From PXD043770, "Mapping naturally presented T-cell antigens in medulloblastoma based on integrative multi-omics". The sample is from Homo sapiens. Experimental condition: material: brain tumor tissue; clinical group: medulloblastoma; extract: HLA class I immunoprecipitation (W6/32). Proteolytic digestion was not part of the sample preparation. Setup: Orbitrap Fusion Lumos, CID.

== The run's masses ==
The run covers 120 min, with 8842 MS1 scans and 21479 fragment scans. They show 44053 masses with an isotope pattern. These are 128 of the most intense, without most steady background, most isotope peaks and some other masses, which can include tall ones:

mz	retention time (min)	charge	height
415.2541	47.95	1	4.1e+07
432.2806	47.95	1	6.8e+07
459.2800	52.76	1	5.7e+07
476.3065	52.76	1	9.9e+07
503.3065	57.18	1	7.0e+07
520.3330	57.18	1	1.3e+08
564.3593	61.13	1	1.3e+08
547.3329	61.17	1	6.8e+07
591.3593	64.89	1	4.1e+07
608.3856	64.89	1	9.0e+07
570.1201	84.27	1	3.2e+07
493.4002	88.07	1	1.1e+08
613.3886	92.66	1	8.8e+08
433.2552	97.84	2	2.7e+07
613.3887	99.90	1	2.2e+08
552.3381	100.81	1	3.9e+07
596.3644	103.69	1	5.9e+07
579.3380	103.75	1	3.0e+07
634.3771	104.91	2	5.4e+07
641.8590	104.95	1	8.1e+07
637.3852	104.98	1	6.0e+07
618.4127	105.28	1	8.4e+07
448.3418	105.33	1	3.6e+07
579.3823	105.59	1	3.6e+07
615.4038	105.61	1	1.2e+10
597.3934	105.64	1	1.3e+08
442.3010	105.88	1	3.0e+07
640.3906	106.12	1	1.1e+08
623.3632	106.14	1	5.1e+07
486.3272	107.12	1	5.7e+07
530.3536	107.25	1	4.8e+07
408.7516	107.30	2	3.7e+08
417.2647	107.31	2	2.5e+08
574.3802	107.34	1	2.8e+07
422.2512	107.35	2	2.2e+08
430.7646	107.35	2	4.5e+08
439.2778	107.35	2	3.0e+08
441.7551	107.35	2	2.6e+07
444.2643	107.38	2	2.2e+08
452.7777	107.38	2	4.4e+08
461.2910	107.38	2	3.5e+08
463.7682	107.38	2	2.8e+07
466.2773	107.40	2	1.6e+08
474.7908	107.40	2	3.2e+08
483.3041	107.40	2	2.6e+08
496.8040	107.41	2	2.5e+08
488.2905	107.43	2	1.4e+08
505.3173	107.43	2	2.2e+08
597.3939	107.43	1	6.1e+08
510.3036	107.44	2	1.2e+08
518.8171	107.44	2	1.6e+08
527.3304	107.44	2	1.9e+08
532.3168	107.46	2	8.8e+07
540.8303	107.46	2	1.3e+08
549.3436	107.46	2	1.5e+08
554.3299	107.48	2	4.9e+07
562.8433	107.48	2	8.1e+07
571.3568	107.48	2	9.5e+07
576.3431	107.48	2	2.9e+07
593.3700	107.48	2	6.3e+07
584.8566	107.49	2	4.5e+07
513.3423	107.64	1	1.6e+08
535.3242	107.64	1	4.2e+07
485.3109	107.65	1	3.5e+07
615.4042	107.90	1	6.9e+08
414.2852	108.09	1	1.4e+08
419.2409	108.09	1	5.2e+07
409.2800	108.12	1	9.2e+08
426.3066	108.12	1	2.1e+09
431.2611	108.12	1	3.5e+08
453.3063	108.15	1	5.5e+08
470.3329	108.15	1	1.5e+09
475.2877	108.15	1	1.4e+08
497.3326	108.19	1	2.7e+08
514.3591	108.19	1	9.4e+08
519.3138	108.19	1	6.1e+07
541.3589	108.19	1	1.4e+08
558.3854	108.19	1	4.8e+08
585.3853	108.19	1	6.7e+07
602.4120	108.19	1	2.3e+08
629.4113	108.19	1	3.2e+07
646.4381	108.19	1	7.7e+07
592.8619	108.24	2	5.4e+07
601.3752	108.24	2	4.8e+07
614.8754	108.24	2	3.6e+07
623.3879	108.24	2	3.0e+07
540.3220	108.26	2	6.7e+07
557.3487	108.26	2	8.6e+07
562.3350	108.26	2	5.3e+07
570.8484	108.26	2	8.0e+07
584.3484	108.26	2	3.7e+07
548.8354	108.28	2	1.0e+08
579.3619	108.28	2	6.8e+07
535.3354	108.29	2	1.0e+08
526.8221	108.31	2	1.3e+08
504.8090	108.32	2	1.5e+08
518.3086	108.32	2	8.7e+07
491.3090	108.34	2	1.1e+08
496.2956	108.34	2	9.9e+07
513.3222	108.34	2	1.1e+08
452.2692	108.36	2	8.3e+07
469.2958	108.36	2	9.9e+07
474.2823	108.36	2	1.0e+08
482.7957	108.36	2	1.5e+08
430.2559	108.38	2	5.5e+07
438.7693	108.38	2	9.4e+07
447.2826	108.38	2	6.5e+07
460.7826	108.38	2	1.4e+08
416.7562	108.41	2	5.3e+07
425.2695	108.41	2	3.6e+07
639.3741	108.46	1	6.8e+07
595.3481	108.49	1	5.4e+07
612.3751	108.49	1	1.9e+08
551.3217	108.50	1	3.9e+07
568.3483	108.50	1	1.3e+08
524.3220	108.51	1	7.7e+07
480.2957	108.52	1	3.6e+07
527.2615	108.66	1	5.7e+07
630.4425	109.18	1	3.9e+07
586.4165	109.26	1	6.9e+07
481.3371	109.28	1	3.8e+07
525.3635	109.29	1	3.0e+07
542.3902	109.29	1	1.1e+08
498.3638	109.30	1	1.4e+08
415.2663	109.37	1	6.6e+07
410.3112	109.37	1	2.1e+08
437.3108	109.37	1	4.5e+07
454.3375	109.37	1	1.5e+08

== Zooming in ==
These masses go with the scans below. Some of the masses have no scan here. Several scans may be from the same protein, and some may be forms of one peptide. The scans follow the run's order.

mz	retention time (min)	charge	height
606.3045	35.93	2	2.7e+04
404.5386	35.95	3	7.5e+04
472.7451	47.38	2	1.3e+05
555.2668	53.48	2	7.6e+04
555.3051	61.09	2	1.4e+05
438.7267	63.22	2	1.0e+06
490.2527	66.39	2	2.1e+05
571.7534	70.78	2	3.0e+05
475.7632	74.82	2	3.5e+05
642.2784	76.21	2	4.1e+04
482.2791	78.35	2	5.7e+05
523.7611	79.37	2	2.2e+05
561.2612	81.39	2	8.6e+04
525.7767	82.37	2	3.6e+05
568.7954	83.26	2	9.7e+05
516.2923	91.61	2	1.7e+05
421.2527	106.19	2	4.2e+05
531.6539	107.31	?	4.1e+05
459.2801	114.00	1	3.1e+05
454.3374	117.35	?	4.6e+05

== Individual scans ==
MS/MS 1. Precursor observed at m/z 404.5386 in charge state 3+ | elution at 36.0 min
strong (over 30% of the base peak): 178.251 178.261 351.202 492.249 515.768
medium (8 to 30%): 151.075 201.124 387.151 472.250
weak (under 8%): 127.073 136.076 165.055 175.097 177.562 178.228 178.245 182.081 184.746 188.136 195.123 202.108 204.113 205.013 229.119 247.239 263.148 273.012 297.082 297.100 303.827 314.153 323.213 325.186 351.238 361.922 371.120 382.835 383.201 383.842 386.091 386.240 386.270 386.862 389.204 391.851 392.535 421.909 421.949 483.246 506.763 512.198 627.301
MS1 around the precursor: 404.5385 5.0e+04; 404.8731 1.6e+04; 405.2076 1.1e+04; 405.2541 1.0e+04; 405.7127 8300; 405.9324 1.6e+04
Peptide candidates: {"DISRDRLSSY": "90%"}
Protein: Protein zer-1 homolog (ZER1, Q7Z7L7)
Ions assigned: imm Y = 136.076 | y1 = 182.081 | a2 = 201.124 | b2 = 229.119 | b4 = 472.250 | y8-H2O++ = 483.246 | y8++ = 492.249 | b9-H2O++ = 506.763 | b9++ = 515.768

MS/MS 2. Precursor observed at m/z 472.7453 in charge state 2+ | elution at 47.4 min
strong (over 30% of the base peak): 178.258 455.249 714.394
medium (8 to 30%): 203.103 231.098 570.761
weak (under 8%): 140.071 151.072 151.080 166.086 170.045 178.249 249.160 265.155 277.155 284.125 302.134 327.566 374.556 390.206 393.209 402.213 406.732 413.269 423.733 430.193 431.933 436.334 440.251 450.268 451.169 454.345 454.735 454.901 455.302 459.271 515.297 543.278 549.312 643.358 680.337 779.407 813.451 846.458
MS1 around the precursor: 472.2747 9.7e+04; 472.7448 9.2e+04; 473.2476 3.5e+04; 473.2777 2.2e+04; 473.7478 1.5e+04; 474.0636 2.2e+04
Peptide candidates: {"TEAQIHVF": "99%"}
Protein: Sodium channel and clathrin linker 1 (SCLT1, Q96NL6)
Ions assigned: y1 = 166.086 | a2 = 203.103 | b2 = 231.098 | y2 = 265.155 | b3-H2O = 284.125 | b3 = 302.134 | b7++ = 390.206 | y3 = 402.213 | b4 = 430.193 | y4 = 515.297 | b5 = 543.278 | y5 = 643.358 | b6 = 680.337 | y6 = 714.394 | b7 = 779.407

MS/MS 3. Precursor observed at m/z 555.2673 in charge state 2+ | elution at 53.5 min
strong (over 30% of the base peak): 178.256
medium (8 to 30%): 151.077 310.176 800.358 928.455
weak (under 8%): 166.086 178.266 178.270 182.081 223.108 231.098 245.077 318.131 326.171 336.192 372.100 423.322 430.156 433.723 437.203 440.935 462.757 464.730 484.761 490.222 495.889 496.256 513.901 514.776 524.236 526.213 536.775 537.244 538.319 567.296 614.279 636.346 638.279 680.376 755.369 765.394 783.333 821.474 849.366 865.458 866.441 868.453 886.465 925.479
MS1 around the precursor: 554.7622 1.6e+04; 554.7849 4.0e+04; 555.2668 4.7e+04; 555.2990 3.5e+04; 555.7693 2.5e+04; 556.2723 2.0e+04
Peptide candidates: {"DEANIAWKY": "99%"}
Protein: Mediator of RNA polymerase II transcription subunit 13 (MED13, Q9UHV7)
Ions assigned: y1 = 182.081 | b2 = 245.077 | y2 = 310.176 | b4 = 430.156 | b8++ = 464.730 | y3 = 496.256 | b5-NH3 = 526.213 | y4 = 567.296 | b6 = 614.279 | y5 = 680.376 | b7-NH3 = 783.333 | b7 = 800.358 | y7 = 865.458 | b8 = 928.455
Apparently also in the isolation window: EITESGRIGF/2 at m/z 554.79, with y1 = 166.086 | y2 = 223.108 | y3 = 336.192 | y6 = 636.346 | y7 = 765.394 | y8 = 866.441 | b8 = 886.465

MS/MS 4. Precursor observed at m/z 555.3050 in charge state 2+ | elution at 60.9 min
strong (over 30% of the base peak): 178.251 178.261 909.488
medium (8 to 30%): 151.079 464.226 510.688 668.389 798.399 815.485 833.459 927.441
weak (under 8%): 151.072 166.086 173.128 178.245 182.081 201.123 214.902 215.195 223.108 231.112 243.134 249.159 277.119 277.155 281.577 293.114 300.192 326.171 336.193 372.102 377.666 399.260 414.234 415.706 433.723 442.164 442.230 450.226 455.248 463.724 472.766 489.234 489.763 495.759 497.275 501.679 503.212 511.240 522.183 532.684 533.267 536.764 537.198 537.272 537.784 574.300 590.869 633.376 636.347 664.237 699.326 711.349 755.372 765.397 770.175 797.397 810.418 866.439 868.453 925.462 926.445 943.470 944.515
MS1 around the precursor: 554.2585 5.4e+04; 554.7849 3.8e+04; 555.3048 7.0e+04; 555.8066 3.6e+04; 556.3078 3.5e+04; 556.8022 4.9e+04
Peptide candidates: {"TVVVRIM[Oxidation]EF": "99%"}
Protein: DNA-dependent protein kinase catalytic subunit (PRKDC, P78527)
Ions assigned: y1 = 166.086 | a2 = 173.128 | b2 = 201.123 | y2-H2O = 277.119 | b3 = 300.192 | b4 = 399.260 | y3 = 442.164 | y7++ = 455.248 | b8++ = 472.766 | y5 = 711.349 | y6 = 810.418 | b7 = 815.485 | y7 = 909.488

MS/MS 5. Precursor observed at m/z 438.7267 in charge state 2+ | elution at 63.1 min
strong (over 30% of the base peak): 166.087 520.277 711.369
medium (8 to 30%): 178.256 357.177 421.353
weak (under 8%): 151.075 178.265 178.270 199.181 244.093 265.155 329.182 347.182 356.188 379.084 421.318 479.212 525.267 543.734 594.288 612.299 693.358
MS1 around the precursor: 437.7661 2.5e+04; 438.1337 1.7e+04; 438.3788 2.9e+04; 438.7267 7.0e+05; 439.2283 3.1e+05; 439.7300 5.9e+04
Peptide candidates: {"NEIPASVF": "99%"}
Protein: Caveolae-associated protein 2 (CAVIN2, O95810)
Ions assigned: y1 = 166.087 | b2 = 244.093 | y2 = 265.155 | a3 = 329.182 | b3 = 357.177 | y5 = 520.277 | b5 = 525.267 | b6-H2O = 594.288 | b6 = 612.299 | b7-H2O = 693.358 | b7 = 711.369

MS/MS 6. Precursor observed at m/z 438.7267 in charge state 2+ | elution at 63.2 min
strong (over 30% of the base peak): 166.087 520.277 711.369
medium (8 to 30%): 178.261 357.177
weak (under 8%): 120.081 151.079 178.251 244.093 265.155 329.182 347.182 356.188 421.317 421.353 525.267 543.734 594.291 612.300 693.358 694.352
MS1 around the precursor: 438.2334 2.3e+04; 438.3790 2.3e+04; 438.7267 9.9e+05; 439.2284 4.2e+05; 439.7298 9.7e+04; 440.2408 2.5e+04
The same precursor as scan 5 and at about the same time. Shared peaks include scan 5's b2, b3, b5, b6, b7, y1, y2 and y5.
Peptide candidates: {"NEIPASVF": "99%"}
Protein: Caveolae-associated protein 2 (CAVIN2, O95810)
Ions assigned: imm F = 120.081 | y1 = 166.087 | b2 = 244.093 | y2 = 265.155 | a3 = 329.182 | b3 = 357.177 | y5 = 520.277 | b5 = 525.267 | b6-H2O = 594.291 | b6 = 612.300 | b7-H2O = 693.358 | b7 = 711.369

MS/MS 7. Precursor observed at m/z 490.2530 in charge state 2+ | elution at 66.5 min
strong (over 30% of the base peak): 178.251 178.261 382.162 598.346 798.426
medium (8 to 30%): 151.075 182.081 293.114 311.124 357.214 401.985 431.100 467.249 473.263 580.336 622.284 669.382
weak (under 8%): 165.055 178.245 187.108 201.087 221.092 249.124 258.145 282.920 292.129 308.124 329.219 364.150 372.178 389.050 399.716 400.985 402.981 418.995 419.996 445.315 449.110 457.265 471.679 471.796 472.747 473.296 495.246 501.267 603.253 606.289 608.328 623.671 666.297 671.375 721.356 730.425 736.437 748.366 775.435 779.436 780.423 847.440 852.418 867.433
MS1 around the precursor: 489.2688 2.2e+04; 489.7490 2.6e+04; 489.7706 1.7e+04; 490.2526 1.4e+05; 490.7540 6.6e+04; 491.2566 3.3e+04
Peptide candidates: {"EEIIIAEY": "99%"}
Protein: NEDD8 ultimate buster 1 (NUB1, Q9Y5A7)
Ions assigned: y1 = 182.081 | internal AE = 201.087 | y2-H2O = 293.114 | y2 = 311.124 | y3-H2O = 364.150 | b3 = 372.178 | y3 = 382.162 | b4-H2O = 467.249 | y4 = 495.246 | b5-H2O = 580.336 | b5 = 598.346 | y5 = 608.328 | b6 = 669.382 | b7 = 798.426

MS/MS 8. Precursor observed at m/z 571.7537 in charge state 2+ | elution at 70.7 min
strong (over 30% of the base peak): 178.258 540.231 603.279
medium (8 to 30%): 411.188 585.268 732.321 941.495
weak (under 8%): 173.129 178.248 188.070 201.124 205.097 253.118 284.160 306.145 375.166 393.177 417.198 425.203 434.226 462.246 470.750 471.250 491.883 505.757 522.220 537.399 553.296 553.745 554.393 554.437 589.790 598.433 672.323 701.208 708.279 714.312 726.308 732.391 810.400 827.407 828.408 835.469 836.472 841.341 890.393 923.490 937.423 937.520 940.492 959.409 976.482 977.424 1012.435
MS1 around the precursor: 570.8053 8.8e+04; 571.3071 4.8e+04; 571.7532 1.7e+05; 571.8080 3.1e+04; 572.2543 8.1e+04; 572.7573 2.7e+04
Peptide candidates: {"STIDWEGTSF": "99%"}
Protein: Flap endonuclease GEN homolog 1 (GEN1, Q17RS7)
Ions assigned: y2 = 253.118 | b3-H2O = 284.160 | y4-H2O = 393.177 | y4 = 411.188 | b4 = 417.198 | y5-H2O = 522.220 | y5 = 540.231 | b5-H2O = 585.268 | b5 = 603.279 | b6-H2O = 714.312 | y6 = 726.308 | b6 = 732.321 | y7 = 841.341 | b8 = 890.393 | b9-H2O = 959.409 | b9 = 977.424

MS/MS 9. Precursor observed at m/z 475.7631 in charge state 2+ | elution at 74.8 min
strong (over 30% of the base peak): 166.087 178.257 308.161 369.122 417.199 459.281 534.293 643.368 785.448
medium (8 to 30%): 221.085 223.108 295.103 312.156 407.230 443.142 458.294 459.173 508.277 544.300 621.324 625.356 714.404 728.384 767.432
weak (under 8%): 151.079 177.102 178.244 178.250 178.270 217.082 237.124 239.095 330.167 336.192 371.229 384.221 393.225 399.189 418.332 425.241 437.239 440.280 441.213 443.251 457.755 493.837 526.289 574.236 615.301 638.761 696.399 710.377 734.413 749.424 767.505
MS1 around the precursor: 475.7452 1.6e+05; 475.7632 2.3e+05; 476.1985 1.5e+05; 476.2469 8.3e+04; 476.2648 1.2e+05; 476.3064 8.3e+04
Peptide candidates: {"ETVLTVAAF": "99%"}
Protein: Endothelial cell-specific chemotaxis regulator (ECSCR, Q19T08)
Ions assigned: y1 = 166.087 | y2 = 237.124 | y3 = 308.161 | b3-H2O = 312.156 | b3 = 330.167 | y4 = 407.230 | b4-H2O = 425.241 | b4 = 443.251 | y5 = 508.277 | b5-H2O = 526.289 | b5 = 544.300 | b6-H2O = 625.356 | b6 = 643.368 | b7-H2O = 696.399 | b7 = 714.404 | b8-H2O = 767.432 | b8 = 785.448
Apparently also in the isolation window: DTISPTLGF/2 at m/z 475.75, with b2 = 217.082 | y2 = 223.108 | y3 = 336.192 | b4 = 417.199 | y4 = 437.239 | y5 = 534.293 | b6 = 615.301 | y6 = 621.324 | b7 = 728.384 | y7 = 734.413

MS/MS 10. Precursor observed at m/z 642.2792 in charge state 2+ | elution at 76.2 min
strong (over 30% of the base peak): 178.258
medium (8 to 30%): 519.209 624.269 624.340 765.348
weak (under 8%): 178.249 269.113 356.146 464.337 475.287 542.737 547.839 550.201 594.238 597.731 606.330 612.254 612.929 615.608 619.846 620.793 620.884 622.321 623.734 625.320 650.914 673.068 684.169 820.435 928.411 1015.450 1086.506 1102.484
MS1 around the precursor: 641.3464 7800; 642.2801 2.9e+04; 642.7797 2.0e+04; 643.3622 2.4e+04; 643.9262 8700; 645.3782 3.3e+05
Peptide candidates: {"M[Oxidation]LIDFEYSSY": "90%"}
Protein: Choline kinase alpha (CHKA, P35790)
Ions assigned: y2 = 269.113 | y3 = 356.146 | y4 = 519.209 | b6 = 765.348 | b7 = 928.411 | b8 = 1015.450 | b9 = 1102.484

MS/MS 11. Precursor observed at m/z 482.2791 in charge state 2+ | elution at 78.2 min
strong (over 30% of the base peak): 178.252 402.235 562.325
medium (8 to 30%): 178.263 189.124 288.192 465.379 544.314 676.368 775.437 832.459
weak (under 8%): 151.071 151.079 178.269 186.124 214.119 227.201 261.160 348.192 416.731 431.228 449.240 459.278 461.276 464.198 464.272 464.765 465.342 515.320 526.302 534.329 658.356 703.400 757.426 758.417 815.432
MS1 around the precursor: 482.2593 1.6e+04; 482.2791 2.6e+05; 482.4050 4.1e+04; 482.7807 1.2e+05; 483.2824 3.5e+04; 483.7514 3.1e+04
Peptide candidates: {"FLSTINVGL": "99%"}
Protein: Acidic leucine-rich nuclear phosphoprotein 32 family member A (ANP32A, P39687)
Ions assigned: internal NV-CO = 186.124 | y2 = 189.124 | internal NV = 214.119 | b2 = 261.160 | y3 = 288.192 | b3 = 348.192 | y4 = 402.235 | b4-H2O = 431.228 | b4 = 449.240 | y5 = 515.320 | a5 = 534.329 | b5-H2O = 544.314 | b5 = 562.325 | b6-H2O = 658.356 | b6 = 676.368 | y7 = 703.400 | b7-H2O = 757.426 | b7-NH3 = 758.417 | b7 = 775.437 | b8-NH3 = 815.432 | b8 = 832.459

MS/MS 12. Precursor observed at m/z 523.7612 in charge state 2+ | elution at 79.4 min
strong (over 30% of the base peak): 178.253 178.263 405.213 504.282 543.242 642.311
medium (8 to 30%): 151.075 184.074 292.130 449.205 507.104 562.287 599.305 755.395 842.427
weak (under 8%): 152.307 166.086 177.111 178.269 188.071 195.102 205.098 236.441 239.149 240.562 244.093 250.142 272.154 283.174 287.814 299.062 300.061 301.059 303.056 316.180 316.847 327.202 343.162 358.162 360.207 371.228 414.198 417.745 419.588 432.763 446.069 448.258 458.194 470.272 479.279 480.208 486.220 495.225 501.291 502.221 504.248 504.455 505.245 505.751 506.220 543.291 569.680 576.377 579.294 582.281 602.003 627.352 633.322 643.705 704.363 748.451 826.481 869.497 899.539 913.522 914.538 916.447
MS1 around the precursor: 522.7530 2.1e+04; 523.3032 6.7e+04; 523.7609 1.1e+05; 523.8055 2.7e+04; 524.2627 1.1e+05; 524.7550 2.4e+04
Peptide candidates: {"DQVAEVLSW": "99%"}
Protein: Signal transducer and activator of transcription 3 (STAT3, P40763)
Ions assigned: y1 = 205.098 | b2 = 244.093 | y2 = 292.130 | b3 = 343.162 | y3 = 405.213 | b4 = 414.198 | y4 = 504.282 | b5 = 543.242 | y5 = 633.322 | b6 = 642.311 | y6 = 704.363 | b7 = 755.395 | b8 = 842.427
Apparently also in the isolation window: DELQLPEGF/2 at m/z 524.25, with y1 = 166.086 | b3 = 358.162 | y4 = 449.205 | b4 = 486.220 | y5 = 562.287 | b5 = 599.305

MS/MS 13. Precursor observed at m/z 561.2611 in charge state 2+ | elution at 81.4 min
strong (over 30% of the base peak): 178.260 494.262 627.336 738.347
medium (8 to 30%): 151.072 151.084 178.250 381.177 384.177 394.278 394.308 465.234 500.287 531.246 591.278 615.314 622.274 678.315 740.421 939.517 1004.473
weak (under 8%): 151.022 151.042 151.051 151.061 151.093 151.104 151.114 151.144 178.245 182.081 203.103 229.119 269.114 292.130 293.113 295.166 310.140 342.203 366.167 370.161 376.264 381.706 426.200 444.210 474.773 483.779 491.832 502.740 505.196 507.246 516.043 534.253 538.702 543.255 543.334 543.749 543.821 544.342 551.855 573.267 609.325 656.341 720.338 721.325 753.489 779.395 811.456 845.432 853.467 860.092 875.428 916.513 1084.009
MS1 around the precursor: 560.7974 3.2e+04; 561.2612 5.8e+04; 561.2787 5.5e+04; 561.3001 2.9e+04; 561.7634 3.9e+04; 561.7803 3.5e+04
Peptide candidates: {"DNTIFFTTY": "98%"}
Protein: Sortilin (SORT1, Q99523)
Ions assigned: y1 = 182.081 | y3-H2O = 366.167 | y3 = 384.177 | b4-H2O = 426.200 | b4 = 444.210 | y4 = 531.246 | b5-H2O = 573.267 | b5 = 591.278 | y5 = 678.315 | b6-H2O = 720.338 | b6-NH3 = 721.325 | b6 = 738.347
Apparently also in the isolation window: TLWVDPYEV/2 at m/z 561.28, with b4 = 500.287 | y4 = 507.246 | b5 = 615.314 | y5 = 622.274 | b7 = 875.428 | b8 = 1004.473

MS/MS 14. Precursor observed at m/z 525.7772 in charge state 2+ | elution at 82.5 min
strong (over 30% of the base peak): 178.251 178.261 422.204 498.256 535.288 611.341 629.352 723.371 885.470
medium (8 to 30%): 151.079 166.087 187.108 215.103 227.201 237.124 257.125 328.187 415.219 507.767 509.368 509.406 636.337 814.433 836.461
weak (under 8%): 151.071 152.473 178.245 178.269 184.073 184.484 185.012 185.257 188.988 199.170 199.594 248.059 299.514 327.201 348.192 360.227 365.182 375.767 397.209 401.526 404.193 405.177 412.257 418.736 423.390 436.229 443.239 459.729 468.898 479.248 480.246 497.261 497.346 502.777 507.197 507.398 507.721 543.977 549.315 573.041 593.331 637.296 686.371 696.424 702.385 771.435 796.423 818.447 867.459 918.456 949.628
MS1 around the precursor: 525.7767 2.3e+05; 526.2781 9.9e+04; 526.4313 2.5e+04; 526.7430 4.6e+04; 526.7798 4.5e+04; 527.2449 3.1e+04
Peptide candidates: {"DVISTIGQAF": "99%"}
Protein: SHC-transforming protein 1 (SHC1, P29353) (or a close relative)
Ions assigned: y1 = 166.087 | a2 = 187.108 | b2 = 215.103 | y2 = 237.124 | internal GQA = 257.125 | b3 = 328.187 | y3 = 365.182 | b4-H2O = 397.209 | y4-H2O = 404.193 | y4-NH3 = 405.177 | b4 = 415.219 | y4 = 422.204 | b5-H2O = 498.256 | y5 = 535.288 | b6-H2O = 611.341 | b6 = 629.352 | y6 = 636.337 | b7 = 686.371 | y7 = 723.371 | b8-H2O = 796.423 | b8 = 814.433 | y8-H2O = 818.447 | b9-H2O = 867.459 | b9 = 885.470

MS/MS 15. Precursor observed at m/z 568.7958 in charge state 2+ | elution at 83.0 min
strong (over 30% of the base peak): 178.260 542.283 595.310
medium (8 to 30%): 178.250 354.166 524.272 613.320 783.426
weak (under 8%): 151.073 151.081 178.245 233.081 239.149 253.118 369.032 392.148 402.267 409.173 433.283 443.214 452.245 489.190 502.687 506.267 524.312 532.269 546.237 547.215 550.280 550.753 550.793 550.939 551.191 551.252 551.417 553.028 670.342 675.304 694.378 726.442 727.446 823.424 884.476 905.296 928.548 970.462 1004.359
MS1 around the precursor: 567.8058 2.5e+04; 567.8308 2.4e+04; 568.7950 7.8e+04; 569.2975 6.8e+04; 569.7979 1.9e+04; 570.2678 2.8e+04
Peptide candidates: {"DVVEVAGLTSF": "99%"}
Protein: Sperm-associated antigen 7 (SPAG7, O75391)
Ions assigned: y2 = 253.118 | y3 = 354.166 | b4 = 443.214 | y5-H2O = 506.267 | y5 = 524.272 | b5 = 542.283 | y6 = 595.310 | b6 = 613.320 | b7 = 670.342 | y7 = 694.378 | b8 = 783.426 | y8 = 823.424 | b9 = 884.476

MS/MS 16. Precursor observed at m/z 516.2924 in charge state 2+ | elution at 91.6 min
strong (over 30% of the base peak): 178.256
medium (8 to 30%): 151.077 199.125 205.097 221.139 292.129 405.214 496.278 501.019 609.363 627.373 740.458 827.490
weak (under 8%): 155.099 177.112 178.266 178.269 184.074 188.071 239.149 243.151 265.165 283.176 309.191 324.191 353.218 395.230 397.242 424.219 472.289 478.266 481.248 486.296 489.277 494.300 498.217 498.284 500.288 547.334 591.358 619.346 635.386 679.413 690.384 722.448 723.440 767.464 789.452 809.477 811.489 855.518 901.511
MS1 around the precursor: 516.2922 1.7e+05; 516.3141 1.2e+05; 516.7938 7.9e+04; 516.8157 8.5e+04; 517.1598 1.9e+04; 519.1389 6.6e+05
Peptide candidates: {"EIVATILSW": "99%"}
Protein: DNA-dependent protein kinase catalytic subunit (PRKDC, P78527)
Ions assigned: y1 = 205.097 | y2 = 292.129 | b3-H2O = 324.191 | b4-H2O = 395.230 | y3 = 405.214 | b5-H2O = 496.278 | y4-H2O = 500.288 | b6-H2O = 609.363 | y5 = 619.346 | b6 = 627.373 | y6 = 690.384 | b7-H2O = 722.448 | b7 = 740.458 | y7 = 789.452 | b8-H2O = 809.477 | b8 = 827.490

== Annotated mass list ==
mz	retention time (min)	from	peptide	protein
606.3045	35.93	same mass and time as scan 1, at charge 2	DISRDRLSSY	ZER1
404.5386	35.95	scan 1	DISRDRLSSY	ZER1
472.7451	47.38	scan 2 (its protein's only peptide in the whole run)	TEAQIHVF	SCLT1 (rests on one peptide)
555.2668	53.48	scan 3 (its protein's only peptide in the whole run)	DEANIAWKY	MED13 (rests on one peptide)
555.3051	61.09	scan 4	TVVVRIM[Oxidation]EF	PRKDC
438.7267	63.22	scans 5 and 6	NEIPASVF	CAVIN2
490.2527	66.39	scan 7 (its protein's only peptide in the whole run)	EEIIIAEY	NUB1 (rests on one peptide)
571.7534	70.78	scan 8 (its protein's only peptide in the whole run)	STIDWEGTSF	GEN1 (rests on one peptide)
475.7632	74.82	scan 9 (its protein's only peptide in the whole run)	ETVLTVAAF	ECSCR (rests on one peptide)
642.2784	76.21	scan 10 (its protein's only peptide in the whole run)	M[Oxidation]LIDFEYSSY	CHKA (rests on one peptide)
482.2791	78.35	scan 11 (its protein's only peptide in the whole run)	FLSTINVGL	ANP32A (rests on one peptide)
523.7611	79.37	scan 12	DQVAEVLSW	STAT3
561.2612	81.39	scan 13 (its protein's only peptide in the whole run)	DNTIFFTTY	SORT1 (rests on one peptide)
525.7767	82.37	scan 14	DVISTIGQAF	SHC1 (or a close relative)
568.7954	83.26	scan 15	DVVEVAGLTSF	SPAG7
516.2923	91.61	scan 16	EIVATILSW	PRKDC
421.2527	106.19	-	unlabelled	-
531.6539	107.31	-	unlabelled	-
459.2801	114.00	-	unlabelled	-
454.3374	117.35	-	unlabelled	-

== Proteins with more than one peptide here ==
- Scans 4 and 16: 2 peptides of DNA-dependent protein kinase catalytic subunit (PRKDC, P78527). These scans cover residues 1336-1344 and 2188-2196 of its 4128 residues.